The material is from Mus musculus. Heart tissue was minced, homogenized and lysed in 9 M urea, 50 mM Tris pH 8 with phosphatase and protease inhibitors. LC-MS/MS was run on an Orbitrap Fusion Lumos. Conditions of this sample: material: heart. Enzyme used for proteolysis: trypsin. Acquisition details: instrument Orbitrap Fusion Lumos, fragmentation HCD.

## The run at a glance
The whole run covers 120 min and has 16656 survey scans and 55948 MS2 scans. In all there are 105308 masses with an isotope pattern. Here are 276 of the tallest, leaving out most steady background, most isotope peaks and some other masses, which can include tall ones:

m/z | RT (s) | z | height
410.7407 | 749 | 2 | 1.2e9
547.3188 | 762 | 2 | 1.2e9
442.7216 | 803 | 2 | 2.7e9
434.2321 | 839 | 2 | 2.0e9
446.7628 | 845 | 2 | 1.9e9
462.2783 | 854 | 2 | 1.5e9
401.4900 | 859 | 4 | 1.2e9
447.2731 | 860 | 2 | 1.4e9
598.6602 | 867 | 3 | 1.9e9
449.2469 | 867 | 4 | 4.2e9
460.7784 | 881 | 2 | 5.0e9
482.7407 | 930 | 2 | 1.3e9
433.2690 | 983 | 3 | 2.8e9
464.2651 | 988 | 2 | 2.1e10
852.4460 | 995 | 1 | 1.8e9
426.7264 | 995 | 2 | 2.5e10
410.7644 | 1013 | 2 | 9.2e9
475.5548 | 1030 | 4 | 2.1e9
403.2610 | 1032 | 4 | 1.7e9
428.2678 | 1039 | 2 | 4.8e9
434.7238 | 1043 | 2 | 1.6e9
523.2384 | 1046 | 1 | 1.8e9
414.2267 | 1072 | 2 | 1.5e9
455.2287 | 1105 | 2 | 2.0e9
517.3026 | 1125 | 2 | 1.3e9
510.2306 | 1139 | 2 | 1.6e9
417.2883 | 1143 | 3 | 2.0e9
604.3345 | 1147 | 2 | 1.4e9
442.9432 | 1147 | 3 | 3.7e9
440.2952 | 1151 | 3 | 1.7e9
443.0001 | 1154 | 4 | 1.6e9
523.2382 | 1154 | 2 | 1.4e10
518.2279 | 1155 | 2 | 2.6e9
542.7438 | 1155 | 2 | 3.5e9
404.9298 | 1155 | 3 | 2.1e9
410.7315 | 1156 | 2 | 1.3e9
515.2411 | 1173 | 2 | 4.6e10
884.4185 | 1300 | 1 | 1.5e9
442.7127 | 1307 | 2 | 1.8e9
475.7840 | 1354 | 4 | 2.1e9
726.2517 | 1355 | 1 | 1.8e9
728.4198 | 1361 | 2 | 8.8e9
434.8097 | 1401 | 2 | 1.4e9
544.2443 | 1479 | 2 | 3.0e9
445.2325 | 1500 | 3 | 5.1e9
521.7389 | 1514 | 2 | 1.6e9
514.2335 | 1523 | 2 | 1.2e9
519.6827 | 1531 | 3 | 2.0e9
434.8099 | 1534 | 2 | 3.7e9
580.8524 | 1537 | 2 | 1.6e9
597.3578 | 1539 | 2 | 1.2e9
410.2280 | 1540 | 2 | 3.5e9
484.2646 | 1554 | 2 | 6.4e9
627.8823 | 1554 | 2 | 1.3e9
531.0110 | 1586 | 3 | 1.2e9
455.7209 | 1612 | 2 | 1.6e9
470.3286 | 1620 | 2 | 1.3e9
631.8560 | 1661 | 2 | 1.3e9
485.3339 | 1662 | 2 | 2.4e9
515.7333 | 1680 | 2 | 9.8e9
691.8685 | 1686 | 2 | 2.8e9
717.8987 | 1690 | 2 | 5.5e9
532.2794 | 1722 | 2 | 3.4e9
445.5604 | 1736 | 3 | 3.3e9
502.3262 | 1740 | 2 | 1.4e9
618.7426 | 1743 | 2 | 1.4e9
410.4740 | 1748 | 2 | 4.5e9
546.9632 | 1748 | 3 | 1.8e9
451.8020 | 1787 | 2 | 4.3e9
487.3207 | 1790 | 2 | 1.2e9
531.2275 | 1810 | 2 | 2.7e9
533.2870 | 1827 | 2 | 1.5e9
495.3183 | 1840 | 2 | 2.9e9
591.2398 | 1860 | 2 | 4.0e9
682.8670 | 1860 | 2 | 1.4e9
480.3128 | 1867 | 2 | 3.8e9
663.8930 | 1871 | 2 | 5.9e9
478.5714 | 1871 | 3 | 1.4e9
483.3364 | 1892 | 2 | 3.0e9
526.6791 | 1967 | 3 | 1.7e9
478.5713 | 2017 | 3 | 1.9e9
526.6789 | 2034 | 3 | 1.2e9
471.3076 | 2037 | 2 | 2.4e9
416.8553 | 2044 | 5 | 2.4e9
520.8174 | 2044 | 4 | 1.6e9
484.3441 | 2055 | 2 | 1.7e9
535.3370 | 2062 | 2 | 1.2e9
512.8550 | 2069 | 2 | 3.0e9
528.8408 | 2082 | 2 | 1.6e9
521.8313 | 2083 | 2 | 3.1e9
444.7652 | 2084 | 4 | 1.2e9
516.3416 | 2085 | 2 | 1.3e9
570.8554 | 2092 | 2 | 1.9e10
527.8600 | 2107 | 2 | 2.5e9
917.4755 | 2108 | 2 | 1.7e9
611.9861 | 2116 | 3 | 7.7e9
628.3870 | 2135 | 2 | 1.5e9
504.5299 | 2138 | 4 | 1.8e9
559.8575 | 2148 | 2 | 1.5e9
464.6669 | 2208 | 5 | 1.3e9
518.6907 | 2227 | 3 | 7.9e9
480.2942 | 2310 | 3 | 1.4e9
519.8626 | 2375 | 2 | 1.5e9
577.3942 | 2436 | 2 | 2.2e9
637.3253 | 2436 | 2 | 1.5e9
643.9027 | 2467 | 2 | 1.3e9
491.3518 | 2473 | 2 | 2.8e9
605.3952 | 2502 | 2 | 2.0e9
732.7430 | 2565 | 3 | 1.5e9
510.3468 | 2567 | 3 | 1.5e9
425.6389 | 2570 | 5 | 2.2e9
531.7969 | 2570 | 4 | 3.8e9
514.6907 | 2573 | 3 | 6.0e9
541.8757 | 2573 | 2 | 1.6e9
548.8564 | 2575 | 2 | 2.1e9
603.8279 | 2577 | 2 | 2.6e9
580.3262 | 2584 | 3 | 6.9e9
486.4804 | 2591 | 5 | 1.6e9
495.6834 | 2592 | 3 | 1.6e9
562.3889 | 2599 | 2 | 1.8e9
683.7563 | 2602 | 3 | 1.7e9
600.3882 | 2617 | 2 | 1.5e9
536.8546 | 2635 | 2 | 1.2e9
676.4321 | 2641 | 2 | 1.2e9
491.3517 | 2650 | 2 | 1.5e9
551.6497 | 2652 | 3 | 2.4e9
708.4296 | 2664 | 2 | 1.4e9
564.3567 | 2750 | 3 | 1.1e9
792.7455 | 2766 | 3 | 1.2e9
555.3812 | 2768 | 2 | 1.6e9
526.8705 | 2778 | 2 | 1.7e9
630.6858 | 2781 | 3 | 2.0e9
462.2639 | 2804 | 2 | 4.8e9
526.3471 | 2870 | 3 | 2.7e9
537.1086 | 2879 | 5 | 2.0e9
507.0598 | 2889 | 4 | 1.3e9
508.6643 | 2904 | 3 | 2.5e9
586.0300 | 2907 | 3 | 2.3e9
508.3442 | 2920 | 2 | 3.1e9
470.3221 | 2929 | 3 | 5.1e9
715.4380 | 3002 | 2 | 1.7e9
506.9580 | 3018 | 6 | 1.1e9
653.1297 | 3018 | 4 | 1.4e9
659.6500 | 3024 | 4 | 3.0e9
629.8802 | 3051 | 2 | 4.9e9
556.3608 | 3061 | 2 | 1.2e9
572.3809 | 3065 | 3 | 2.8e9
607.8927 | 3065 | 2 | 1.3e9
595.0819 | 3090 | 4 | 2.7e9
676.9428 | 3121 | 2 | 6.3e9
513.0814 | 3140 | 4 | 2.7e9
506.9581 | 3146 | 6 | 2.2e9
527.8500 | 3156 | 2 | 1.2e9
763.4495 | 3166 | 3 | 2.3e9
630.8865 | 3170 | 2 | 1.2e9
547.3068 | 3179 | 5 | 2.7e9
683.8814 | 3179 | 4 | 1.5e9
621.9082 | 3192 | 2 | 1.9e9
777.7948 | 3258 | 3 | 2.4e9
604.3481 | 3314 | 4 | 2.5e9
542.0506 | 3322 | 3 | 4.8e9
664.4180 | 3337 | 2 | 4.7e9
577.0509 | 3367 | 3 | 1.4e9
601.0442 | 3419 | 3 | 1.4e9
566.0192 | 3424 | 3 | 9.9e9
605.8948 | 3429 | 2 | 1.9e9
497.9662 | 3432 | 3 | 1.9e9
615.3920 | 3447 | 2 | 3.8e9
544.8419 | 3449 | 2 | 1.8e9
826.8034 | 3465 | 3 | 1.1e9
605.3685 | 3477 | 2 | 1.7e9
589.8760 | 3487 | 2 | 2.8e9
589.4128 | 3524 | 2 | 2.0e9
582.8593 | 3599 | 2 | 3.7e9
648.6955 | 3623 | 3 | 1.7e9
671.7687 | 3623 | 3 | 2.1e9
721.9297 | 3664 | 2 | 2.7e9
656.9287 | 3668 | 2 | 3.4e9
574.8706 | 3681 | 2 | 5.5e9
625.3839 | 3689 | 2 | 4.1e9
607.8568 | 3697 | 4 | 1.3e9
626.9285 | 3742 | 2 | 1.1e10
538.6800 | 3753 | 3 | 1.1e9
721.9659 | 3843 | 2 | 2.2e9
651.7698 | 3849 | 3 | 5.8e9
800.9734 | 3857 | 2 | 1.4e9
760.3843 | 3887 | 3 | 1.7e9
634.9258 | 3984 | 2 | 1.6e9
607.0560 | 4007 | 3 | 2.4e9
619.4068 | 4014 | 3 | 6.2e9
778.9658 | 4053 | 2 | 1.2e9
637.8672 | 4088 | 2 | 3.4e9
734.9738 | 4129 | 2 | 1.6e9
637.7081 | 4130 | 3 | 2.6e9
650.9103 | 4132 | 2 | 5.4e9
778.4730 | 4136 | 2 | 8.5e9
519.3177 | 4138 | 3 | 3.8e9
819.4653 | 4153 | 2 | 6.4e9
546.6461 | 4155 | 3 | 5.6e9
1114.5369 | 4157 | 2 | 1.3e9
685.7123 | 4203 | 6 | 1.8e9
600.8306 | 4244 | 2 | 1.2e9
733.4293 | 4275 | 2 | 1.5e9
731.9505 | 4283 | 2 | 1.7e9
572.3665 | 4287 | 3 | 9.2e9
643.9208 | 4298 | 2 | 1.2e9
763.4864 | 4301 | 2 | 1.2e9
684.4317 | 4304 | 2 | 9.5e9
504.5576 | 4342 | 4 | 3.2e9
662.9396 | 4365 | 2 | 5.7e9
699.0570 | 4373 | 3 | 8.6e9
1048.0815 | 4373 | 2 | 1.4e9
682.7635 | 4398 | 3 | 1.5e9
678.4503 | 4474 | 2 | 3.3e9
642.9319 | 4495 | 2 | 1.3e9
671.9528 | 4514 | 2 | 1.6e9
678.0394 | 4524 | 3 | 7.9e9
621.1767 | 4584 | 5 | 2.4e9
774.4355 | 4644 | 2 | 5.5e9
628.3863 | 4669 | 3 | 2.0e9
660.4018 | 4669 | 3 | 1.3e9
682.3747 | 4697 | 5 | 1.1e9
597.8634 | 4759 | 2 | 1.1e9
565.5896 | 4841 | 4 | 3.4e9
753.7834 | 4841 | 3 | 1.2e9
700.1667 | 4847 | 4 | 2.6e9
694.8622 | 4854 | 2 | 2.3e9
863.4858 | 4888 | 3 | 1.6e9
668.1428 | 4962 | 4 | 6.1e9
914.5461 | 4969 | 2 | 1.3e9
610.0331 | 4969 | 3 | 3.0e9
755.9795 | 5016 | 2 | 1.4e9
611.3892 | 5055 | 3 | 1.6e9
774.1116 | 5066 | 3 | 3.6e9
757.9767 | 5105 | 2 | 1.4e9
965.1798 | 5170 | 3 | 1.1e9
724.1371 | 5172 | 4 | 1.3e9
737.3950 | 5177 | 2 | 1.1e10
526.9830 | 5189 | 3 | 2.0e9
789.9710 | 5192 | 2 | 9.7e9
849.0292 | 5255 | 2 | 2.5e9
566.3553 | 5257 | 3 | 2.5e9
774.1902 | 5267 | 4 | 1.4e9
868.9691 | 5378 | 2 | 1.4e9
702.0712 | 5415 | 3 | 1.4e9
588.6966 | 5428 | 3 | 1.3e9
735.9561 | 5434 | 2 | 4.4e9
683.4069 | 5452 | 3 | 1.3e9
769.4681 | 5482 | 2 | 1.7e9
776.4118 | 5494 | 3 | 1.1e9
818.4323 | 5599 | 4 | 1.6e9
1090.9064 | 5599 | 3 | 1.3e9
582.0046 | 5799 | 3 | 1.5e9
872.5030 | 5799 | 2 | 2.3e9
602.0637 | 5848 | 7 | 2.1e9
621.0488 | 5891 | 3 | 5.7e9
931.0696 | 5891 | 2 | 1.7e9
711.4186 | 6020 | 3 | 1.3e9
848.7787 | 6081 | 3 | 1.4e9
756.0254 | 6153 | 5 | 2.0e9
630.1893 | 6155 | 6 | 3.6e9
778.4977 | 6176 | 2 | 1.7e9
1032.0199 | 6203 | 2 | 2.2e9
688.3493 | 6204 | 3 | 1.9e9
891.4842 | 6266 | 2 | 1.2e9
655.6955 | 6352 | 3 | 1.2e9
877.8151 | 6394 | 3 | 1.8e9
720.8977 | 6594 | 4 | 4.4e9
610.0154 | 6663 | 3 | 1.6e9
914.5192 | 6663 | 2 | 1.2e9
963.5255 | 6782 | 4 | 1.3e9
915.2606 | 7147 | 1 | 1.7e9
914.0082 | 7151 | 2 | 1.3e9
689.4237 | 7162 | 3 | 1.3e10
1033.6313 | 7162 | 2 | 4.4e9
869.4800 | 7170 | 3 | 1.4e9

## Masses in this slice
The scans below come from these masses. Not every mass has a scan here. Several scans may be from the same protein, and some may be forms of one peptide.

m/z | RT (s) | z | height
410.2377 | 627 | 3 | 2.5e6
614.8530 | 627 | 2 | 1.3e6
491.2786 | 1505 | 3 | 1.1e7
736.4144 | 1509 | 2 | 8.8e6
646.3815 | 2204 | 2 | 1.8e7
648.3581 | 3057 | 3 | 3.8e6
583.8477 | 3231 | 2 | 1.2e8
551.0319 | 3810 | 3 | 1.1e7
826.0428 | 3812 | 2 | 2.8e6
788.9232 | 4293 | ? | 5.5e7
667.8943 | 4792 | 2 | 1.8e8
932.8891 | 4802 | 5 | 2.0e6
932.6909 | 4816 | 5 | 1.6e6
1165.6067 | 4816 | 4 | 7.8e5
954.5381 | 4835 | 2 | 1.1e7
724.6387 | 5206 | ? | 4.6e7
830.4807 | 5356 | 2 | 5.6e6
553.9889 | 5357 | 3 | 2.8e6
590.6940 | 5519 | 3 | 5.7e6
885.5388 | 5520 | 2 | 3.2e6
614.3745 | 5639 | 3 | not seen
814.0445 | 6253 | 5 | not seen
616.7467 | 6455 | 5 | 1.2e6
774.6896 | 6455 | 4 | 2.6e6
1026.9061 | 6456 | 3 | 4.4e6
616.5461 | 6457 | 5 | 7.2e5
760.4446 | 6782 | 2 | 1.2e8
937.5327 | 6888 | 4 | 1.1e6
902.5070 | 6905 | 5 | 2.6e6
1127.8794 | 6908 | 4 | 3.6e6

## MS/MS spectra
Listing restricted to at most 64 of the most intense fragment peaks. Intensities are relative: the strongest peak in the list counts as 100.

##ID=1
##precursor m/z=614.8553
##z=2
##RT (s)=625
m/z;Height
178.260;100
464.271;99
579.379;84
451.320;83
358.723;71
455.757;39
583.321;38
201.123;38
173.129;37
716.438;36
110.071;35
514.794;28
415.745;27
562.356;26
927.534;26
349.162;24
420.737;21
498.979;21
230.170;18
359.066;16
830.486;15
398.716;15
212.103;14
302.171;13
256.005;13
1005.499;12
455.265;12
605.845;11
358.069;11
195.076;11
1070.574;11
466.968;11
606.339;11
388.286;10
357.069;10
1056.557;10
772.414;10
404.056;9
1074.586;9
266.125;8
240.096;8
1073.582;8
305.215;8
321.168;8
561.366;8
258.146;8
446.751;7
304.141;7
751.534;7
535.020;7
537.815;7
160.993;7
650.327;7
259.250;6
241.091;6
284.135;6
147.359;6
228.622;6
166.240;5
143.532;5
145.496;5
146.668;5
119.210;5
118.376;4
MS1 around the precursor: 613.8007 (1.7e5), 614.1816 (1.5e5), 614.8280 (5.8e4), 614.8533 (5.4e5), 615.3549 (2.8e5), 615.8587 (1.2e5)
Best candidate: SLTPNHQK(tmtpro) (prob. 0.99)
Source protein: Caveolae-associated protein 2 (Cavin2, Q63918)
Annotated peaks: 464.271 y5^2, 579.379 y2, 451.320 y1, 455.757 y5-NH3^2, 201.123 b2, 173.129 a2, 716.438 y3, 110.071 imm H, 514.794 y6^2, 415.745 y4^2, 562.356 y2-NH3, 927.534 y5, 349.162 PNH internal, 830.486 y4, 212.103 PN internal, 302.171 b3, 605.845 prec-H2O^2, 606.339 prec-NH3^2, 266.125 HQ internal, 305.215 tag ion, 561.366 y2-H2O, 650.327 b6

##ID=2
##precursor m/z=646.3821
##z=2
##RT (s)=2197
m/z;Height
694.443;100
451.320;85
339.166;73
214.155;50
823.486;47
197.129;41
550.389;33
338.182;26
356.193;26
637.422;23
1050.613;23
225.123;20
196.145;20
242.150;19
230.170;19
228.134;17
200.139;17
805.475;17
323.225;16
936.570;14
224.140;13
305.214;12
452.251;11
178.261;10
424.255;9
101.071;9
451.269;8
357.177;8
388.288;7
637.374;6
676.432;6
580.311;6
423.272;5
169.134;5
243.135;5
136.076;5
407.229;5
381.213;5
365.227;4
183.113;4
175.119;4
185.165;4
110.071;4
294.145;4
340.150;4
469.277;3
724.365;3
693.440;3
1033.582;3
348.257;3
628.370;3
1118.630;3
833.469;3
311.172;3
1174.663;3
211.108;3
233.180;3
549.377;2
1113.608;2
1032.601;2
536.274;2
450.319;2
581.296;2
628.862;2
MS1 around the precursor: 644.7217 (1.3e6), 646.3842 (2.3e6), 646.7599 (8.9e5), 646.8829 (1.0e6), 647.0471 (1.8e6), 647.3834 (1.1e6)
Best candidate: QINLEGSVK(tmtpro) (prob. 0.99)
Source protein: Caveolae-associated protein 2 (Cavin2, Q63918)
Annotated peaks: 694.443 y4, 451.320 y1, 339.166 b3-NH3, 214.155 a2, 823.486 y5, 550.389 y2, 338.182 b3-H2O, 356.193 b3, 637.422 y3, 1050.613 y7, 225.123 b2-NH3, 242.150 b2, 228.134 IN internal, 200.139 IN-CO internal, 805.475 y5-H2O, 936.570 y6, 224.140 b2-H2O, 305.214 tag ion, 452.251 b4-NH3, 101.071 a1, 451.269 b4-H2O, 357.177 NLE internal, 637.374 prec-H2O^2, 676.432 y4-H2O, 580.311 b5-H2O, 243.135 LE internal, 469.277 b4, 724.365 b7-H2O, 1033.582 y7-NH3, 1032.601 y7-H2O, 581.296 b5-NH3

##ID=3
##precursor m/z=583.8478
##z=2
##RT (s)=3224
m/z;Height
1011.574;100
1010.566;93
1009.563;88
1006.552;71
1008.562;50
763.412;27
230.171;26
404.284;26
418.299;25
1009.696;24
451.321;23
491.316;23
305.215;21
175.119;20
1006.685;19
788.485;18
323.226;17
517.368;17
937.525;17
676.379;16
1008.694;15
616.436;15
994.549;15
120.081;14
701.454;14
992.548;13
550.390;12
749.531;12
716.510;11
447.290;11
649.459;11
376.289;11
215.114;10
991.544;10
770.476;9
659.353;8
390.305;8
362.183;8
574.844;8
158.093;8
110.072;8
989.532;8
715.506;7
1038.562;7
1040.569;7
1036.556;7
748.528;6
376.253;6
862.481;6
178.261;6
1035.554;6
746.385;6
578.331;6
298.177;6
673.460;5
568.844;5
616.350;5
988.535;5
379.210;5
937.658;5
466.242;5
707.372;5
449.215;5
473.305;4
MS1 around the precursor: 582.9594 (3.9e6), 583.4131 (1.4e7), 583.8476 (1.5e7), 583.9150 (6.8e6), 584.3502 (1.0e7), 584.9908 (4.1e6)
Best candidate: (tmtpro)-VSPLSFGR (prob. 0.99)
Source protein: Caveolae-associated protein 2 (Cavin2, Q63918)
Annotated peaks: 763.412 y7, 404.284 b1, 491.316 b2, 305.215 tag ion, 175.119 y1, 788.485 b5, 676.379 y6, 120.081 imm F, 701.454 b4, 376.289 a1, 215.114 y2-NH3, 770.476 b5-H2O, 659.353 y6-NH3, 362.183 y3-NH3, 574.844 prec-H2O^2, 158.093 y1-NH3, 746.385 y7-NH3, 298.177 SPL internal, 673.460 a4, 379.210 y3, 466.242 y4, 449.215 y4-NH3, 473.305 b2-H2O

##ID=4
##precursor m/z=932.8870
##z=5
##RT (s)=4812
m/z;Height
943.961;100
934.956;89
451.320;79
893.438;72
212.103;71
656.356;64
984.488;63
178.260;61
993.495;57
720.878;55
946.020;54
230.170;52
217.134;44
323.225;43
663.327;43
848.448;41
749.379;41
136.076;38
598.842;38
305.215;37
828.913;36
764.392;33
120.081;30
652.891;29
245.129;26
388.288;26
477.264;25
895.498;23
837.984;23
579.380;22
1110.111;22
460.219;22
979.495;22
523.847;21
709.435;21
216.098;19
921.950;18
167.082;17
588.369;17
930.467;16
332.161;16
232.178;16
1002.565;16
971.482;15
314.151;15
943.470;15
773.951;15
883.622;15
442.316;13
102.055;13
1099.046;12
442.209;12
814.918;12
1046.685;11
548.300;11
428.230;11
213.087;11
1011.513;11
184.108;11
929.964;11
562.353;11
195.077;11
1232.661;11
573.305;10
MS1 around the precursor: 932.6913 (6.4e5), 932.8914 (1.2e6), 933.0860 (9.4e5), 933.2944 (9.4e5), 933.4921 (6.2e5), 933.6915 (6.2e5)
Best candidate: (tmtpro)-GDADTK(tmtpro)DESEETVPNPFSQLTDQELEEYK(tmtpro)K(tmtpro) with an M+1 precursor (prob. 0.98)
Source protein: Beta-adducin (Add2, Q9QYB8)
Annotated peaks: 943.961 b12^2, 934.956 b12-H2O^2, 451.320 y1, 893.438 b11^2, 212.103 PN internal, 656.356 b7^2, 984.488 b13-H2O^2, 993.495 b13^2, 720.878 b8^2, 946.020 y10^2, 217.134 PF-CO internal, 663.327 b4, 136.076 imm Y, 598.842 b6^2, 305.215 tag ion, 828.913 b10^2, 764.392 b9^2, 120.081 imm F, 652.891 y5^2, 245.129 PF internal, 477.264 b2, 895.498 y9^2, 837.984 y8^2, 1110.111 y13^2, 460.219 PFSQ internal, 523.847 y3^2, 709.435 y6^2, 216.098 SQ internal, 588.369 y4^2, 332.161 PFS internal, 1002.565 y11^2, 314.151 PFS-H2O internal, 773.951 y7^2, 883.622 y2, 442.316 y2^2, 102.055 imm E, 1099.046 b15^2, 1046.685 y3, 548.300 b3, 184.108 PN-CO internal, 573.305 PFSQL internal

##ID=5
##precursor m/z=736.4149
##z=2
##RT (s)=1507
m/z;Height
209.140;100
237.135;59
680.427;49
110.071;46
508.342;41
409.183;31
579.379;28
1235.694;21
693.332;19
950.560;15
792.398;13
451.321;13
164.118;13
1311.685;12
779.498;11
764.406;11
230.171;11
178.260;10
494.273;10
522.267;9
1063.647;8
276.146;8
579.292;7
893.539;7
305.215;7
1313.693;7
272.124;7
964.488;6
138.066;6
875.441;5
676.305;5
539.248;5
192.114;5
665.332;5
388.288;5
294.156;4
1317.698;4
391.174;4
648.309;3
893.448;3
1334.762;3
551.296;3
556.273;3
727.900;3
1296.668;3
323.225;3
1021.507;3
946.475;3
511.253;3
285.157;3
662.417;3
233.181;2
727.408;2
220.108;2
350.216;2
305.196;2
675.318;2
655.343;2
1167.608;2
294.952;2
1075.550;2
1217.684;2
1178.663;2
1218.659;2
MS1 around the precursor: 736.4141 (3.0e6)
Best candidate: HVGDLGNVTAGK(tmtpro) (prob. 0.99)
Source protein: Superoxide dismutase [Cu-Zn] (Sod1, P08228)
Annotated peaks: 209.140 a2, 237.135 b2, 680.427 y4, 110.071 imm H, 508.342 y2, 409.183 b4, 579.379 y3, 1235.694 y10, 693.332 b7, 950.560 y7, 792.398 b8, 451.321 y1, 779.498 y5, 764.406 a8, 494.273 a5, 522.267 b5, 1063.647 y8, 276.146 b3-H2O, 579.292 b6, 893.539 y6, 305.215 tag ion, 272.124 VGD internal, 964.488 b10, 875.441 b9-H2O, 676.305 b7-NH3, 294.156 b3, 391.174 b4-H2O, 893.448 b9, 1334.762 y11, 551.296 a6, 727.900 prec-NH3^2, 1021.507 b11, 946.475 b10-H2O, 511.253 b11^2, 285.157 LGN internal, 662.417 y4-H2O, 727.408 prec-H2O^2, 675.318 b7-H2O, 1217.684 y10-H2O, 1178.663 y9, 1218.659 y10-NH3

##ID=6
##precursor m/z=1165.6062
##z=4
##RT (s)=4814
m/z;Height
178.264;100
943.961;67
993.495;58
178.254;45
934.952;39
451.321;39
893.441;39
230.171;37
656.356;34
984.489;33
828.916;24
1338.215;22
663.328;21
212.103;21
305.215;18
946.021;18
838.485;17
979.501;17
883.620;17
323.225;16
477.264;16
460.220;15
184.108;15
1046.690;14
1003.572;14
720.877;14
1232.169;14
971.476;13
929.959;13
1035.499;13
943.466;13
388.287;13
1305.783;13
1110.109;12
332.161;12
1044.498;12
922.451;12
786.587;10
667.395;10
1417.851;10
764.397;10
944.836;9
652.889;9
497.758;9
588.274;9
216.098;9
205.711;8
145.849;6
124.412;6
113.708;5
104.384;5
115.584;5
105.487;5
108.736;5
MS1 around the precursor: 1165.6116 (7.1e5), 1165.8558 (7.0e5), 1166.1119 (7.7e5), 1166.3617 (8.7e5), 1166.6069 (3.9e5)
Best candidate: (tmtpro)-GDADTK(tmtpro)DESEETVPNPFSQLTDQELEEYK(tmtpro)K(tmtpro) (prob. 0.99)
Source protein: Beta-adducin (Add2, Q9QYB8)
Annotated peaks: 943.961 b12^2, 993.495 b13^2, 934.952 b12-H2O^2, 451.321 y1, 893.441 b11^2, 656.356 b7^2, 984.489 b13-H2O^2, 828.916 b10^2, 663.328 b4, 212.103 PN internal, 305.215 tag ion, 946.021 y10^2, 883.620 y2, 477.264 b2, 460.220 PFSQ internal, 184.108 PN-CO internal, 1046.690 y3, 720.877 b8^2, 1232.169 y15^2, 1110.109 y13^2, 332.161 PFS internal, 1417.851 y6, 764.397 b9^2, 652.889 y5^2, 216.098 SQ internal

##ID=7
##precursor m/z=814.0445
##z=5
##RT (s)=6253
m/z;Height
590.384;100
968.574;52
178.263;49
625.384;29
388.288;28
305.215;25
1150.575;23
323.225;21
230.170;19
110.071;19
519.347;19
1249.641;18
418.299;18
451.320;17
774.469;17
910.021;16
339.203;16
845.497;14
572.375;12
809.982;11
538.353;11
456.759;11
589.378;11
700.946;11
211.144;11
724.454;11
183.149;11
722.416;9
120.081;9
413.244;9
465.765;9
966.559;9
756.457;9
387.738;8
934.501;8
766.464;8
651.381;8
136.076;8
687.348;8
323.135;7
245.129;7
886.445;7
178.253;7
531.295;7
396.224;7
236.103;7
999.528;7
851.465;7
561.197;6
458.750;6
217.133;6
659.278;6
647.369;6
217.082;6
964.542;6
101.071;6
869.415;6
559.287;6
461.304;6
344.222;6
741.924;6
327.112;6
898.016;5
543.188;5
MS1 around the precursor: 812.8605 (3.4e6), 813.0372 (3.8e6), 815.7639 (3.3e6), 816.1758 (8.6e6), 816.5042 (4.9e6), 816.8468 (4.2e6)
Best candidate: (tmtpro)-LTAPSC(cam)SEVPLQGYQQALEASMK(tmtpro)PFVSSK(tmtpro) (prob. 0.99)
Source protein: Enoyl-[acyl-carrier-protein] reductase, mitochondrial (Mecr, Q9DCS3)
Annotated peaks: 590.384 b3, 968.574 y6, 625.384 y3, 305.215 tag ion, 1150.575 b8, 519.347 b2, 1249.641 b9, 418.299 b1, 451.320 y1, 774.469 b5, 910.021 y11^2, 339.203 PLQ internal, 845.497 y10^2, 572.375 b3-H2O, 809.982 y9^2, 538.353 y2, 700.946 y7^2, 211.144 PL internal, 724.454 y4, 183.149 PL-CO internal, 722.416 ASMK(tmtpro) internal, 120.081 imm F, 966.559 y12^2, 756.457 b5-H2O, 934.501 b6, 766.464 y8^2, 651.381 SMK(tmtpro) internal, 136.076 imm Y, 687.348 PLQGYQ internal, 245.129 PF internal, 396.224 PLQG internal, 561.197 PSC(cam)SE internal, 217.133 PF-CO internal, 217.082 SE internal, 101.071 imm Q, 559.287 PLQGY internal

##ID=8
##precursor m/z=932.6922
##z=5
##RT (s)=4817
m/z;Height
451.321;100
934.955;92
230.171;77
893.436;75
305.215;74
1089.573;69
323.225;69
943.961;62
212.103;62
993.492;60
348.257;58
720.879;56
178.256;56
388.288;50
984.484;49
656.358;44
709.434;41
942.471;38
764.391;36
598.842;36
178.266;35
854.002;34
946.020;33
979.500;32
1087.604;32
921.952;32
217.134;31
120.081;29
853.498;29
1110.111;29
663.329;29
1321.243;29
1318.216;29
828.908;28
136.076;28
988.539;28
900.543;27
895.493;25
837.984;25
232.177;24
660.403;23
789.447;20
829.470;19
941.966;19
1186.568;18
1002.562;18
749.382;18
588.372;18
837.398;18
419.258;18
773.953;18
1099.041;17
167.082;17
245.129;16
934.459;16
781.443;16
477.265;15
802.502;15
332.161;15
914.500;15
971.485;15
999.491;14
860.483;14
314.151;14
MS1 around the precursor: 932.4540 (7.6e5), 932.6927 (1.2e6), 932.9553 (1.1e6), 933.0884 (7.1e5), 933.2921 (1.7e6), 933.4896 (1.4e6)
Same neutral mass as scan 6, in a different charge state and at about the same time. The peaks in common include that scan's b9^2, b10^2, b11^2, b12^2, b13^2, y1, y10^2 and y13^2.
Best candidate: (tmtpro)-GDADTK(tmtpro)DESEETVPNPFSQLTDQELEEYK(tmtpro)K(tmtpro) (prob. 0.90)
Source protein: Beta-adducin (Add2, Q9QYB8)
Annotated peaks: 451.321 y1, 934.955 b12-H2O^2, 893.436 b11^2, 305.215 tag ion, 943.961 b12^2, 212.103 PN internal, 993.492 b13^2, 720.879 b8^2, 984.484 b13-H2O^2, 656.358 b7^2, 709.434 y6^2, 764.391 b9^2, 598.842 b6^2, 946.020 y10^2, 217.134 PF-CO internal, 120.081 imm F, 1110.111 y13^2, 663.329 b4, 828.908 b10^2, 136.076 imm Y, 895.493 y9^2, 837.984 y8^2, 829.470 y8-NH3^2, 1002.562 y11^2, 588.372 y4^2, 773.953 y7^2, 1099.041 b15^2, 245.129 PF internal, 477.265 b2, 332.161 PFS internal, 314.151 PFS-H2O internal
Probable second peptide in the scan: (tmtpro)-NAGIEAQVWK(tmtpro)PSFC(cam)FK(tmtpro), charge 3, m/z 932.19; its peaks: 660.403 b4, 789.447 b5, 860.483 b6, 988.539 b7, 1087.604 b8, 1089.573 y6

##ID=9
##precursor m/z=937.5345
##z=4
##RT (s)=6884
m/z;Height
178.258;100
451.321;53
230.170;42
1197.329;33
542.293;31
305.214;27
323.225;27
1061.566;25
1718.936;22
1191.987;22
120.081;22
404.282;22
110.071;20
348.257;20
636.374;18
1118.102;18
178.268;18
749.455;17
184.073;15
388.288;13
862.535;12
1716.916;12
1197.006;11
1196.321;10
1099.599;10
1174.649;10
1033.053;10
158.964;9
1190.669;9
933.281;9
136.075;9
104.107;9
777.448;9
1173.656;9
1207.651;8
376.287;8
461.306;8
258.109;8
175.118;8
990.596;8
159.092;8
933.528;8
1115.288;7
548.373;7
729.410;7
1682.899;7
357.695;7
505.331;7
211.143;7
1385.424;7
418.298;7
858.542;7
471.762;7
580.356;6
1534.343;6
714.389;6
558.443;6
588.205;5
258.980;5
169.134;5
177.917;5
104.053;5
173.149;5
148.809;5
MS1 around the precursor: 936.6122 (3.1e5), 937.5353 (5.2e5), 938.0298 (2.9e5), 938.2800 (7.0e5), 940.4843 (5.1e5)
Best candidate: (tmtpro)-VTMILQSPSFREELEGLIQEQMK(tmtpro)K(tmtpro) (prob. 0.90)
Source protein: Beta-adducin (Add2, Q9QYB8)
Annotated peaks: 451.321 y1, 305.214 tag ion, 1061.566 b16^2, 120.081 imm F, 404.282 b1, 636.374 b3, 1118.102 b17^2, 749.455 b4, 862.535 b5, 1099.599 b23^3, 1174.649 b18^2, 1033.053 b15^2, 933.281 prec-NH3^4, 376.287 a1, 990.596 b6, 933.528 prec-NH3^4+i, 1115.288 y23^3, 505.331 b2, 104.053 imm M

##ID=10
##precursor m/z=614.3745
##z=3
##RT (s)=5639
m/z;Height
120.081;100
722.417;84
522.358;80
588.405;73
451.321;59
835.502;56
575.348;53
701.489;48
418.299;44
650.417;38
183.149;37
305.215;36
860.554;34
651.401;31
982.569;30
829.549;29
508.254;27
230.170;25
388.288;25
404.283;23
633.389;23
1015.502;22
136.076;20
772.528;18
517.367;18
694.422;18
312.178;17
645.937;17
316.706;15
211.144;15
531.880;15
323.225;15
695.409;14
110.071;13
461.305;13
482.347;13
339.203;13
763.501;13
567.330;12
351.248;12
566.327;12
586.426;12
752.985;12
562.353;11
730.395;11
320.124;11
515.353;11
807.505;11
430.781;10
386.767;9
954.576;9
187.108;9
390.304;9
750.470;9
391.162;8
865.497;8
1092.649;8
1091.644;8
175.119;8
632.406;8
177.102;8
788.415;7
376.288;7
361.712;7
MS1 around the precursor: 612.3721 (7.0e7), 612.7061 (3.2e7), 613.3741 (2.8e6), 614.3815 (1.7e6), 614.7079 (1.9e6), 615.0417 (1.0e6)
Best candidate: (tmtpro)-VLALAGFDVEK(tmtpro)A (prob. 0.99)
Source protein: Protein LZIC (Lzic, Q8K3C3)
Annotated peaks: 120.081 imm F, 522.358 y2, 588.405 b3, 701.489 b4, 305.215 tag ion, 651.401 y3, 829.549 b6, 404.283 b1, 633.389 y3-H2O, 772.528 b5, 517.367 b2, 320.124 GFD internal, 750.470 y4, 391.162 AGFD internal, 865.497 y5, 1092.649 b8+i, 1091.644 b8, 376.288 a1

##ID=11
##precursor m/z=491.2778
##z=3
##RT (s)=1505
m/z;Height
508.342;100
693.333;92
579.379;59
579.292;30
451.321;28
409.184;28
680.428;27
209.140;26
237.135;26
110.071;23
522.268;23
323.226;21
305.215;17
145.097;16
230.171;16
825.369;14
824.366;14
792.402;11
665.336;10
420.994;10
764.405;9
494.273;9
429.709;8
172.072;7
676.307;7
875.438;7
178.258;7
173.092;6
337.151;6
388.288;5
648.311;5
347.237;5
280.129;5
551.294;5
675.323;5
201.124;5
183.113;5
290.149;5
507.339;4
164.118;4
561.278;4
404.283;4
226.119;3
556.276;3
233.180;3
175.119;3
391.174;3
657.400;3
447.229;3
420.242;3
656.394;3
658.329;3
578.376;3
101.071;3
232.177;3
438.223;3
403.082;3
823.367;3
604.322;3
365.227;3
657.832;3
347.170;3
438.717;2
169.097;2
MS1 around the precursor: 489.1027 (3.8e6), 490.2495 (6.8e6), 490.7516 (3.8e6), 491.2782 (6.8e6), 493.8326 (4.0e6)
The same neutral mass as scan 5, at another charge and at about the same time. Shared peaks include that scan's b5, b6, b7, b8, y1, y2, y3 and y4.
Best candidate: HVGDLGNVTAGK(tmtpro) (prob. 0.99)
Source protein: Superoxide dismutase [Cu-Zn] (Sod1, P08228)
Annotated peaks: 508.342 y2, 693.333 b7, 579.379 y3, 579.292 b6, 451.321 y1, 409.184 b4, 680.428 y4, 209.140 a2, 237.135 b2, 110.071 imm H, 522.268 b5, 305.215 tag ion, 145.097 TA-CO internal, 792.402 b8, 665.336 a7, 764.405 a8, 494.273 a5, 172.072 GN internal, 676.307 b7-NH3, 875.438 b9-H2O, 173.092 TA internal, 551.294 a6, 675.323 b7-H2O, 201.124 VT internal, 183.113 VT-H2O internal, 290.149 b6^2, 561.278 b6-H2O, 391.174 b4-H2O, 447.229 b9^2, 438.223 b9-H2O^2, 347.170 b7^2, 438.717 b9-NH3^2

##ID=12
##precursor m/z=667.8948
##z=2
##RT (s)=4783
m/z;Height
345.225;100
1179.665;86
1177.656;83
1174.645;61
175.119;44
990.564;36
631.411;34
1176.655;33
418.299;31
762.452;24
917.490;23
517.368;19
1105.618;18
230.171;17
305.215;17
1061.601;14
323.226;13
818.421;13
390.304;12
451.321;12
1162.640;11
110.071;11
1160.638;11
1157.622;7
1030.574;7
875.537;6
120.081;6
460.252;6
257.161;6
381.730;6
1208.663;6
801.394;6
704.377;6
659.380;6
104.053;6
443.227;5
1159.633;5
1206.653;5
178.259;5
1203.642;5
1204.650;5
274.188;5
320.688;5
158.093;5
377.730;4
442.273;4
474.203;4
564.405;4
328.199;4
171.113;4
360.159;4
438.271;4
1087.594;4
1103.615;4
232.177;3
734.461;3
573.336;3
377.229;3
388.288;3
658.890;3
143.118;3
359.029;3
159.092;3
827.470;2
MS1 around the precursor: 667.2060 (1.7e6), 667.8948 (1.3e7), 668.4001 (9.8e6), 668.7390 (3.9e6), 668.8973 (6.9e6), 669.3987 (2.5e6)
Best candidate: (tmtpro)-LVNMLDAVR (prob. 0.99)
Source protein: Caveolae-associated protein 2 (Cavin2, Q63918)
Annotated peaks: 345.225 y3, 175.119 y1, 990.564 b6, 631.411 b3, 418.299 b1, 762.452 b4, 917.490 y8, 517.368 b2, 305.215 tag ion, 1061.601 b7, 818.421 y7, 390.304 a1, 875.537 b5, 460.252 y4, 257.161 y2-NH3, 801.394 y7-NH3, 704.377 y6, 659.380 prec-NH3^2, 104.053 imm M, 443.227 y4-NH3, 274.188 y2, 158.093 y1-NH3, 474.203 NMLD internal, 328.199 y3-NH3, 171.113 AV internal, 360.159 MLD internal, 734.461 a4, 573.336 y5, 658.890 prec-H2O^2, 143.118 AV-CO internal

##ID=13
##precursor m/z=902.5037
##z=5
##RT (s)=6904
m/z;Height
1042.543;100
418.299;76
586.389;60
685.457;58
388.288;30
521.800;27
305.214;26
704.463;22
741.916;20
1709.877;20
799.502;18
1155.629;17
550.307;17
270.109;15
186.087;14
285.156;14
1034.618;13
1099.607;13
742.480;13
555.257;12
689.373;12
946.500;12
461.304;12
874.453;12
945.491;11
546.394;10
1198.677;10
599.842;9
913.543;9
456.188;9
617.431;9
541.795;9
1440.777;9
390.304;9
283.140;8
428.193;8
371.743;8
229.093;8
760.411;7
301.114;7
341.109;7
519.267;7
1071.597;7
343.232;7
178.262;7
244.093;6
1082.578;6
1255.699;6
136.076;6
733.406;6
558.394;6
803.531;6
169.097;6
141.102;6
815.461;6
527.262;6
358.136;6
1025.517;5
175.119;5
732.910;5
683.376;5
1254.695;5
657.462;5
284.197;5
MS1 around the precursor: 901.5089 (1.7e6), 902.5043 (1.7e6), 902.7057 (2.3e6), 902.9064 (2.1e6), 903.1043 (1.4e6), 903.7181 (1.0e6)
Best candidate: (tmtpro)-LPAVGGNEGVGQVIAVGSSVSALK(tmtpro)PGDWVIPANAGLGTWR (prob. 0.99)
Source protein: Enoyl-[acyl-carrier-protein] reductase, mitochondrial (Mecr, Q9DCS3)
Annotated peaks: 1042.543 y10, 418.299 b1, 586.389 b3, 685.457 b4, 305.214 tag ion, 704.463 SALK(tmtpro) internal, 1709.877 y16, 799.502 b6, 1155.629 y11, 270.109 PGD internal, 186.087 GQ internal, 285.156 VGQ internal, 1099.607 b9, 742.480 b5, 555.257 PGDWV internal, 689.373 y6, 946.500 y9+i, 874.453 y8, 945.491 y9, 546.394 LK(tmtpro) internal, 1198.677 b10, 913.543 b7, 456.188 PGDW internal, 617.431 ALK(tmtpro) internal, 1440.777 y13, 390.304 a1, 283.140 PAN internal, 229.093 GGN internal, 760.411 y7, 301.114 GNE internal, 519.267 y4, 1071.597 y17^2, 244.093 NE internal, 1082.578 b9-NH3, 1255.699 b11, 558.394 a3, 169.097 PA internal, 141.102 PA-CO internal, 358.136 GGNE internal, 1025.517 y10-NH3, 175.119 y1, 1254.695 y12, 657.462 a4, 284.197 VIA internal

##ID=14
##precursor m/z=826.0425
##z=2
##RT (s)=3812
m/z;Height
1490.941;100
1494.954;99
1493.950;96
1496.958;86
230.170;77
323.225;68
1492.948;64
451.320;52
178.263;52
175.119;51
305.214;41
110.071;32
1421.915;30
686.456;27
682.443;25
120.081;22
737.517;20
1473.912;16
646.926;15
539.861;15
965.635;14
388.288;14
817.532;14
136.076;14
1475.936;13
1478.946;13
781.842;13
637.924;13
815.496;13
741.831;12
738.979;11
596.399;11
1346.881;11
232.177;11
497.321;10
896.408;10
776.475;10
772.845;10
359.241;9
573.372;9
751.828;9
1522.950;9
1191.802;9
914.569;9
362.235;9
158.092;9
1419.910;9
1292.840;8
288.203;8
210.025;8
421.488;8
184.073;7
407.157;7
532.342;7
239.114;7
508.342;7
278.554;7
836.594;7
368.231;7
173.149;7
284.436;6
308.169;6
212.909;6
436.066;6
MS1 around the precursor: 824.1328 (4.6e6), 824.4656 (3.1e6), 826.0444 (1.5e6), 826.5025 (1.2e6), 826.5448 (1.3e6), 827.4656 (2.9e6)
Best candidate: (tmtpro)-K(tmtpro)VEILTALR (prob. 0.99)
Source protein: Protein LZIC (Lzic, Q8K3C3)
Annotated peaks: 175.119 y1, 305.214 tag ion, 686.456 y6, 682.443 b7^2, 737.517 b1, 646.926 b6^2, 539.861 b4^2, 965.635 b3, 817.532 prec-NH3^2, 637.924 b6-H2O^2, 815.496 y7, 738.979 b8^2, 596.399 b5^2, 359.241 y3, 573.372 y5, 1191.802 b5, 914.569 y8, 158.092 y1-NH3, 1292.840 b6, 288.203 y2, 836.594 b2

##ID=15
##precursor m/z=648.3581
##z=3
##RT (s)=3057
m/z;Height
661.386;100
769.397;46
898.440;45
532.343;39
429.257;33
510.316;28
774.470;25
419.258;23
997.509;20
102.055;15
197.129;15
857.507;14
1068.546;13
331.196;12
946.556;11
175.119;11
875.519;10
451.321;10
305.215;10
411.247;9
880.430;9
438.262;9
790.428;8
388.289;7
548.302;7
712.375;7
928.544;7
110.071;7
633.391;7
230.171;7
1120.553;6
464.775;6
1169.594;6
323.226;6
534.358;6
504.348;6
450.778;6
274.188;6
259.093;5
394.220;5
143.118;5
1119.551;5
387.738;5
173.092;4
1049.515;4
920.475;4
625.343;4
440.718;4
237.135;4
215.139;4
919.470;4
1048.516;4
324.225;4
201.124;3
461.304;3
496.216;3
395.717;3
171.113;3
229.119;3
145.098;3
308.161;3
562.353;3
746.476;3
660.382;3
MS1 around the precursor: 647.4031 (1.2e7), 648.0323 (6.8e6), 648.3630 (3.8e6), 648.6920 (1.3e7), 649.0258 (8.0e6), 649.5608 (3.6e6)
Best candidate: (tmtpro)-NLELTAVEGSDVHVR (prob. 0.99)
Source protein: Enoyl-[acyl-carrier-protein] reductase, mitochondrial (Mecr, Q9DCS3)
Annotated peaks: 661.386 b3, 769.397 y7, 898.440 y8, 532.343 b2, 510.316 y4, 774.470 b4, 419.258 b1, 997.509 y9, 102.055 imm E, 197.129 LT-H2O internal, 857.507 b5-H2O, 1068.546 y10, 946.556 b6, 175.119 y1, 875.519 b5, 305.215 tag ion, 411.247 y3, 880.430 y8-H2O, 712.375 y6, 928.544 b6-H2O, 110.071 imm H, 633.391 a3, 1169.594 y11, 504.348 a2, 274.188 y2, 394.220 y3-NH3, 143.118 AV-CO internal, 173.092 TA internal, 625.343 y5, 440.718 y8-H2O^2, 237.135 VH internal, 215.139 LT internal, 201.124 VE-CO internal, 171.113 AV internal, 229.119 VE internal, 145.098 TA-CO internal, 746.476 a4

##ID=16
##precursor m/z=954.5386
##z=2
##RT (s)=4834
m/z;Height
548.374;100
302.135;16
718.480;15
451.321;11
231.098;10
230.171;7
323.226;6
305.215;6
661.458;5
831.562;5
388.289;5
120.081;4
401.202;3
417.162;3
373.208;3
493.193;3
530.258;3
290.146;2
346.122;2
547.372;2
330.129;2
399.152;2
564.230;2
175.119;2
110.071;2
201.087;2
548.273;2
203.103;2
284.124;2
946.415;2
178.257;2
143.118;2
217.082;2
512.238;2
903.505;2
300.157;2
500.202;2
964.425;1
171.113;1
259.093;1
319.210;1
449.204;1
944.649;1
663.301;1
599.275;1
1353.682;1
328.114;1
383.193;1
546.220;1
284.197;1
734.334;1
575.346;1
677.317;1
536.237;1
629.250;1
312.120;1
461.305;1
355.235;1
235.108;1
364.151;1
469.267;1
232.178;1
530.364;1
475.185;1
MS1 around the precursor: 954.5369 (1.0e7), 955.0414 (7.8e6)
Best candidate: TEAVFSEEALIGIPK(tmtpro) (prob. 0.99)
Source protein: Enoyl-[acyl-carrier-protein] reductase, mitochondrial (Mecr, Q9DCS3)
Annotated peaks: 548.374 y2, 302.135 b3, 718.480 y4, 451.321 y1, 231.098 b2, 305.215 tag ion, 661.458 y3, 831.562 y5, 120.081 imm F, 401.202 b4, 417.162 SEEA internal, 373.208 a4, 493.193 FSEE internal, 530.258 b5-H2O, 346.122 SEE internal, 330.129 EEA internal, 201.087 EA internal, 548.273 b5, 203.103 a2, 284.124 b3-H2O, 946.415 b9-H2O, 143.118 AV-CO internal, 217.082 SE internal, 300.157 EAV internal, 964.425 b9, 171.113 AV internal, 259.093 EE internal, 944.649 y6, 328.114 SEE-H2O internal, 383.193 b4-H2O, 284.197 LIG internal, 312.120 EEA-H2O internal, 355.235 ALIG internal, 235.108 FS internal, 364.151 FSE internal, 530.364 y2-H2O

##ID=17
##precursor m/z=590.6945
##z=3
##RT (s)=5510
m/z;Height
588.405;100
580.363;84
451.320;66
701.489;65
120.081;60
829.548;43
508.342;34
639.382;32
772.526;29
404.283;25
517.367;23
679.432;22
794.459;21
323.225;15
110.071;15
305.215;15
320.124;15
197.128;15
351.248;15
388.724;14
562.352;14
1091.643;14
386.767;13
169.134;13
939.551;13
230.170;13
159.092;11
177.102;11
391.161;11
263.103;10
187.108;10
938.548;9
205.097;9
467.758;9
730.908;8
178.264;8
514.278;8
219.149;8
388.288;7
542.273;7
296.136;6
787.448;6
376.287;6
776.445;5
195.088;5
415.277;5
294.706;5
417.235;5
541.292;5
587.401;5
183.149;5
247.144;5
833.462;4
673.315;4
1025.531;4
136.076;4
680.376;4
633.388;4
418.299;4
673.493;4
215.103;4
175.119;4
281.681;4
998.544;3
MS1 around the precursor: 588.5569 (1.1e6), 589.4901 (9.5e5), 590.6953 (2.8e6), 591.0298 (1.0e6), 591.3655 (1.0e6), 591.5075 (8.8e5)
Compared with scan 10, the neutral mass is about 71.04 Da lighter. Recurring here: that scan's b1, b2, b3, b4, b5, b6 and b8. Shifted by that mass: scan 10's y2 to 451.320 (y1 here), y3 to 580.363 (y2 here), y4 to 679.432 (y3 here), y5 to 794.459 (y4 here).
Best candidate: (tmtpro)-VLALAGFDVEK(tmtpro) (prob. 0.99)
Source protein: Protein LZIC (Lzic, Q8K3C3)
Annotated peaks: 588.405 b3, 580.363 y2, 451.320 y1, 701.489 b4, 120.081 imm F, 829.548 b6, 772.526 b5, 404.283 b1, 517.367 b2, 679.432 y3, 794.459 y4, 305.215 tag ion, 320.124 GFD internal, 388.724 y4-H2O^2, 562.352 y2-H2O, 1091.643 b8, 177.102 GF-CO internal, 391.161 AGFD internal, 263.103 FD internal, 187.108 DV-CO internal, 205.097 GF internal, 376.287 a1, 776.445 y4-H2O, 673.493 a4, 215.103 DV internal, 281.681 y2-H2O^2, 998.544 y6

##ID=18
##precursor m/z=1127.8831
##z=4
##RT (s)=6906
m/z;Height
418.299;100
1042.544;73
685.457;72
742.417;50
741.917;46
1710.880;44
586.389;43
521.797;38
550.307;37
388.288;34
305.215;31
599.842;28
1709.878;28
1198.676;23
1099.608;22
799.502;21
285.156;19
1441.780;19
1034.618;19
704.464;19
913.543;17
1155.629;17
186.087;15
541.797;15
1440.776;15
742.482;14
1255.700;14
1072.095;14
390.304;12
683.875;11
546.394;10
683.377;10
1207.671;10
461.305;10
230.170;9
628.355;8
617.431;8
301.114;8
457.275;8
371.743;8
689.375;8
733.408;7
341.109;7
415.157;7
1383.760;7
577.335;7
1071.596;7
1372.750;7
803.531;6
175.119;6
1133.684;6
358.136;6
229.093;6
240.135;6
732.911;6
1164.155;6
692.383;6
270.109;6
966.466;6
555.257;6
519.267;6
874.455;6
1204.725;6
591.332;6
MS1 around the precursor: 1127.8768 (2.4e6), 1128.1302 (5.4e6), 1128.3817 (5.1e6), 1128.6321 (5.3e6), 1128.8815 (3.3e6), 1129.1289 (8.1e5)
Same neutral mass as scan 13, in a different charge state and at about the same time. Recurring here: that scan's y4, y6, y8, y10, y11, y13, y16 and y17^2.
Best candidate: (tmtpro)-LPAVGGNEGVGQVIAVGSSVSALK(tmtpro)PGDWVIPANAGLGTWR (prob. 0.90)
Source protein: Enoyl-[acyl-carrier-protein] reductase, mitochondrial (Mecr, Q9DCS3)
Annotated peaks: 418.299 b1, 1042.544 y10, 685.457 b4, 1710.880 y16+i, 586.389 b3, 305.215 tag ion, 1709.878 y16, 1198.676 b10, 1099.608 b9, 799.502 b6, 285.156 VGQ internal, 1441.780 y13+i, 704.464 SALK(tmtpro) internal, 913.543 b7, 1155.629 y11, 186.087 GQ internal, 1440.776 y13, 742.482 b5, 1255.700 b11, 1072.095 y17^2+i, 390.304 a1, 546.394 LK(tmtpro) internal, 617.431 ALK(tmtpro) internal, 301.114 GNE internal, 689.375 y6, 1383.760 b12, 1071.596 y17^2, 175.119 y1, 358.136 GGNE internal, 229.093 GGN internal, 270.109 PGD internal, 555.257 PGDWV internal, 519.267 y4, 874.455 y8

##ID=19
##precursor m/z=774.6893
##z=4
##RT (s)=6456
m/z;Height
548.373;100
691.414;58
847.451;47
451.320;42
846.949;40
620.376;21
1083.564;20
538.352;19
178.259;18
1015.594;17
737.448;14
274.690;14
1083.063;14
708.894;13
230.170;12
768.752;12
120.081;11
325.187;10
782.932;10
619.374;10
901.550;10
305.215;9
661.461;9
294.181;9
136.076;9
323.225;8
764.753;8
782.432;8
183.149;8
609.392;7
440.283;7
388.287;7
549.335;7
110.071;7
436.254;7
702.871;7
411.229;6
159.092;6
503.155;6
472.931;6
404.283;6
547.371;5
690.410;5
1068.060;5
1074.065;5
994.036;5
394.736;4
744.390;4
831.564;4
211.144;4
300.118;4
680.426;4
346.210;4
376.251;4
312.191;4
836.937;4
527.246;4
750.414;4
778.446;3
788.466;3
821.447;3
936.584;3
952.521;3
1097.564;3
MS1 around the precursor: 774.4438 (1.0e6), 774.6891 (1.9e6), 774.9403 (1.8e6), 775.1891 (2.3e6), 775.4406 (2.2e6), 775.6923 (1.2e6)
Best candidate: (tmtpro)-MLAAPINPSDINM(ox)IQGNYGLLPK(tmtpro) with an M+1 precursor (prob. 0.70); (tmtpro)-MLAAPINP(ox)SDINMIQGNYGLLPK(tmtpro) with an M+1 precursor (prob. 0.05); (tmtpro)-MLAAPINPSDIN(deam)M(ox)IQGNYGLLPK(tmtpro) (prob. 0.05); another sequence or form (prob. 0.20)
Source protein: Enoyl-[acyl-carrier-protein] reductase, mitochondrial (Mecr, Q9DCS3)
Annotated peaks, assuming the first: 548.373 y2, 691.414 b4, 451.320 y1, 620.376 b3, 1015.594 b7, 274.690 y2^2, 325.187 PIN internal, 901.550 b6, 305.215 tag ion, 661.461 y3, 136.076 imm Y, 183.149 PI-CO internal, 549.335 b2, 436.254 b1, 831.564 y5, 211.144 PI internal, 300.118 PSD internal, 527.246 PSDIN internal, 788.466 b5

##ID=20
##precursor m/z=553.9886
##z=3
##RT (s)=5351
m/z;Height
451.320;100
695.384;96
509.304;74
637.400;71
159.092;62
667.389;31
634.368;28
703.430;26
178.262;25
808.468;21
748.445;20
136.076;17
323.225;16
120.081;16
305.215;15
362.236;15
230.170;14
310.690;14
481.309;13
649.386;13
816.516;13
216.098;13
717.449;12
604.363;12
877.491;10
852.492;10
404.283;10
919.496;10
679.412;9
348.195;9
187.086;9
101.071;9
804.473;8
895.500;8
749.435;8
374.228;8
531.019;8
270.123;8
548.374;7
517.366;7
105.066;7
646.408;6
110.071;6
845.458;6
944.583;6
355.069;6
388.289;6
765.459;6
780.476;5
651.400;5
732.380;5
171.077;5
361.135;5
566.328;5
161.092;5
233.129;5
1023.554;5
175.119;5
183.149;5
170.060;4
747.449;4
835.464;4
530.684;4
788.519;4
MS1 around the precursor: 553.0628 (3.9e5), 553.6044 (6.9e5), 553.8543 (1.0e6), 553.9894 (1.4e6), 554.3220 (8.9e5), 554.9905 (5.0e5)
Best candidate: (tmtpro)-GFWLSQWK(tmtpro) (prob. 0.99)
Source protein: Enoyl-[acyl-carrier-protein] reductase, mitochondrial (Mecr, Q9DCS3)
Annotated peaks: 451.320 y1, 695.384 b3, 509.304 b2, 637.400 y2, 159.092 imm W, 667.389 a3, 808.468 b4, 120.081 imm F, 305.215 tag ion, 362.236 b1, 310.690 y2-NH3^2, 481.309 a2, 216.098 SQ internal, 877.491 b5-H2O, 852.492 y4, 101.071 imm Q, 895.500 b5, 765.459 y3, 780.476 a4, 1023.554 b6, 747.449 y3-H2O, 835.464 y4-NH3

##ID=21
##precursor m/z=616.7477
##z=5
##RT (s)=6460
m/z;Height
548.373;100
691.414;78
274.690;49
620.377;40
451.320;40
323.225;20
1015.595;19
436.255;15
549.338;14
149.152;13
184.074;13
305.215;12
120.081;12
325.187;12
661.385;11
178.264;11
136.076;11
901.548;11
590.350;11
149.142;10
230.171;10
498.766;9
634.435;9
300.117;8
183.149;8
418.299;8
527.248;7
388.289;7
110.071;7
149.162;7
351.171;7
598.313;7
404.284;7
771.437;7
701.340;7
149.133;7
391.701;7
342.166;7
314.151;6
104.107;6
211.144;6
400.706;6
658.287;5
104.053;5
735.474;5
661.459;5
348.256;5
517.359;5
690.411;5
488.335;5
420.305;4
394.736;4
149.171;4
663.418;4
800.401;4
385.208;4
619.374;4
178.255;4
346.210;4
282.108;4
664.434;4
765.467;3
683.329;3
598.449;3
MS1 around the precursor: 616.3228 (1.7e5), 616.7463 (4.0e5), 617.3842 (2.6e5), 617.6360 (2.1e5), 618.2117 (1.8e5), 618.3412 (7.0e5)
Best candidate: (tmtpro)-MLAAPINPSDINMIQGNYGLLPK(tmtpro) with an M+1 precursor (prob. 0.85); another sequence or form (prob. 0.15)
Source protein: Enoyl-[acyl-carrier-protein] reductase, mitochondrial (Mecr, Q9DCS3)
Annotated peaks: 548.373 y2, 691.414 b4, 274.690 y2^2, 620.377 b3, 451.320 y1, 1015.595 b7, 436.255 b1, 549.338 b2, 305.215 tag ion, 325.187 PIN internal, 136.076 imm Y, 901.548 b6, 300.117 PSD internal, 183.149 PI-CO internal, 527.248 PSDIN internal, 211.144 PI internal, 658.287 PSDINM internal, 104.053 imm M, 661.459 y3, 663.418 a4, 282.108 PSD-H2O internal

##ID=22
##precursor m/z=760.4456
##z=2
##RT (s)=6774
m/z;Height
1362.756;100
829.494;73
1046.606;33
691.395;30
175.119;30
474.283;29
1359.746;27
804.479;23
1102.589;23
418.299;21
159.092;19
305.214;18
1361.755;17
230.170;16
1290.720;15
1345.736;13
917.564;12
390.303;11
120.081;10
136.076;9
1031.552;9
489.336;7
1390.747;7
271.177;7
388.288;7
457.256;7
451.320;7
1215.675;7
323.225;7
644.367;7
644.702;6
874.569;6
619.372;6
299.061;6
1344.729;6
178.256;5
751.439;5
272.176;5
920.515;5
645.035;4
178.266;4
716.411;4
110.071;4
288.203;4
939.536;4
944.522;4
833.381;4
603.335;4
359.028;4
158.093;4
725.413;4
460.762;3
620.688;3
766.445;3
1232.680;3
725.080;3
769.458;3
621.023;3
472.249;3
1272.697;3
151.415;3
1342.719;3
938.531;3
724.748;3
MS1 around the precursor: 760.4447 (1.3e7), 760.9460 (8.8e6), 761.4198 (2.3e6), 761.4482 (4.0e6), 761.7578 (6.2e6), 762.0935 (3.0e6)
Best candidate: (tmtpro)-LASDLLEWIR (prob. 0.99)
Source protein: Alpha-actinin-1 (Actn1, Q7TPR4) (or a close relative)
Annotated peaks: 829.494 y6, 1046.606 b7, 691.395 b4, 175.119 y1, 474.283 y3, 804.479 b5, 1102.589 y9, 418.299 b1, 159.092 imm W, 305.214 tag ion, 917.564 b6, 390.303 a1, 1031.552 y8, 489.336 b2, 271.177 y2-NH3, 457.256 y3-NH3, 751.439 prec-H2O^2, 716.411 y5, 288.203 y2, 944.522 y7, 158.093 y1-NH3, 1232.680 b8

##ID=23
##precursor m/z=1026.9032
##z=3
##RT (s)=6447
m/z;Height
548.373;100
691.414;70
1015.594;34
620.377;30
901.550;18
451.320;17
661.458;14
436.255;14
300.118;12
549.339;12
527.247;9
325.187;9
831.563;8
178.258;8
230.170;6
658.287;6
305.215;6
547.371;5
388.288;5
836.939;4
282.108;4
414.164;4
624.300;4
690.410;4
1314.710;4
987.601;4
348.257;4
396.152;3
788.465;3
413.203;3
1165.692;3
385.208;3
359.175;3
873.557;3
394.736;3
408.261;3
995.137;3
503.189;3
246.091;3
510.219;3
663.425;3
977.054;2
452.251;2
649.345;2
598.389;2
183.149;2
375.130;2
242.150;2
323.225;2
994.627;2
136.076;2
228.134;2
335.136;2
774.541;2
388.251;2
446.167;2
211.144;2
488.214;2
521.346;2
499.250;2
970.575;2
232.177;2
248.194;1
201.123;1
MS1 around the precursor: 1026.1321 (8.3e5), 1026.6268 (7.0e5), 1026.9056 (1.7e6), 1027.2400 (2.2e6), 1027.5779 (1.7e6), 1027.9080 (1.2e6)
Best candidate: (tmtpro)-MLAAPINPSDINMIQGNYGLLPK(tmtpro) (prob. 0.99)
Source protein: Enoyl-[acyl-carrier-protein] reductase, mitochondrial (Mecr, Q9DCS3)
Annotated peaks: 548.373 y2, 691.414 b4, 1015.594 b7, 620.377 b3, 901.550 b6, 451.320 y1, 661.458 y3, 436.255 b1, 300.118 PSD internal, 549.339 b2, 527.247 PSDIN internal, 325.187 PIN internal, 831.563 y5, 658.287 PSDINM internal, 305.215 tag ion, 282.108 PSD-H2O internal, 414.164 NPSD internal, 624.300 PINPSD internal, 1314.710 b10, 987.601 a7, 788.465 b5, 413.203 PSDI internal, 1165.692 y8, 359.175 INM internal, 873.557 a6, 408.261 a1, 246.091 NM internal, 183.149 PI-CO internal, 242.150 IQ internal, 994.627 y6, 136.076 imm Y, 228.134 IN internal, 335.136 GNY internal, 774.541 y4, 211.144 PI internal, 521.346 a2

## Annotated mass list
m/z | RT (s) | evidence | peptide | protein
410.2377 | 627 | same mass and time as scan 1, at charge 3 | SLTPNHQK(tmtpro) | Cavin2
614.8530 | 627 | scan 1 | SLTPNHQK(tmtpro) | Cavin2
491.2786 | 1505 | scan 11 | HVGDLGNVTAGK(tmtpro) | Sod1
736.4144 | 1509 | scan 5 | HVGDLGNVTAGK(tmtpro) | Sod1
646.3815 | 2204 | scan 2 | QINLEGSVK(tmtpro) | Cavin2
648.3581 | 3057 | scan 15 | (tmtpro)-NLELTAVEGSDVHVR | Mecr
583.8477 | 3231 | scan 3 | (tmtpro)-VSPLSFGR | Cavin2
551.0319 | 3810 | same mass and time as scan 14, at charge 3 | (tmtpro)-K(tmtpro)VEILTALR | Lzic
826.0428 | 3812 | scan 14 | (tmtpro)-K(tmtpro)VEILTALR | Lzic
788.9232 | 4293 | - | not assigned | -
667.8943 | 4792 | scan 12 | (tmtpro)-LVNMLDAVR | Cavin2
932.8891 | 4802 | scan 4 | (tmtpro)-GDADTK(tmtpro)DESEETVPNPFSQLTDQELEEYK(tmtpro)K(tmtpro) with an M+1 precursor | Add2
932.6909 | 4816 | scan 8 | (tmtpro)-GDADTK(tmtpro)DESEETVPNPFSQLTDQELEEYK(tmtpro)K(tmtpro) | Add2
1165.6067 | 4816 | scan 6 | (tmtpro)-GDADTK(tmtpro)DESEETVPNPFSQLTDQELEEYK(tmtpro)K(tmtpro) | Add2
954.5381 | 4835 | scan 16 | TEAVFSEEALIGIPK(tmtpro) | Mecr
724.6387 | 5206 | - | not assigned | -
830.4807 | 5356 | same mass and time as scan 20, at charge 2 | (tmtpro)-GFWLSQWK(tmtpro) | Mecr
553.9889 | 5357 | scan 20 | (tmtpro)-GFWLSQWK(tmtpro) | Mecr
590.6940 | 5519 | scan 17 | (tmtpro)-VLALAGFDVEK(tmtpro) | Lzic
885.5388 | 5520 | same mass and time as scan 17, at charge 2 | (tmtpro)-VLALAGFDVEK(tmtpro) | Lzic
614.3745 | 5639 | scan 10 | (tmtpro)-VLALAGFDVEK(tmtpro)A | Lzic
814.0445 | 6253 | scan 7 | (tmtpro)-LTAPSC(cam)SEVPLQGYQQALEASMK(tmtpro)PFVSSK(tmtpro) | Mecr
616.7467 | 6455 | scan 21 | (tmtpro)-MLAAPINPSDINMIQGNYGLLPK(tmtpro) with an M+1 precursor | Mecr
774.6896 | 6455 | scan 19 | (tmtpro)-MLAAPINPSDINM(ox)IQGNYGLLPK(tmtpro) with an M+1 precursor (modification uncertain) | Mecr
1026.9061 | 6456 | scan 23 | (tmtpro)-MLAAPINPSDINMIQGNYGLLPK(tmtpro) | Mecr
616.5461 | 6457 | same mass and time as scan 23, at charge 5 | (tmtpro)-MLAAPINPSDINMIQGNYGLLPK(tmtpro) | Mecr
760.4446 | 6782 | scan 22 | (tmtpro)-LASDLLEWIR | Actn1 (or a close relative)
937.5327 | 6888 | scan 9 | (tmtpro)-VTMILQSPSFREELEGLIQEQMK(tmtpro)K(tmtpro) | Add2
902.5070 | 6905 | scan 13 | (tmtpro)-LPAVGGNEGVGQVIAVGSSVSALK(tmtpro)PGDWVIPANAGLGTWR | Mecr
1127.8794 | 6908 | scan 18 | (tmtpro)-LPAVGGNEGVGQVIAVGSSVSALK(tmtpro)PGDWVIPANAGLGTWR | Mecr

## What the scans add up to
- Scans 1, 2, 3 and 12: 4 peptides of Caveolae-associated protein 2 (Cavin2, Q63918). These scans cover residues 65-73, 83-91, 274-281 and 292-299 of its 418 residues.
- Scans 4, 6, 8 and 9: 2 peptides of Beta-adducin (Add2, Q9QYB8). These scans cover residues 54-77 and 541-570 of its 725 residues.
- Scans 7, 13, 15, 16, 18, 19, 20, 21 and 23: 6 peptides of Enoyl-[acyl-carrier-protein] reductase, mitochondrial (Mecr, Q9DCS3). These scans cover residues 62-154, 309-316 and 340-368 of its 373 residues.
- Scans 10, 14 and 17: 3 peptides of Protein LZIC (Lzic, Q8K3C3). These scans cover residues 131-139 and 177-188 of its 190 residues.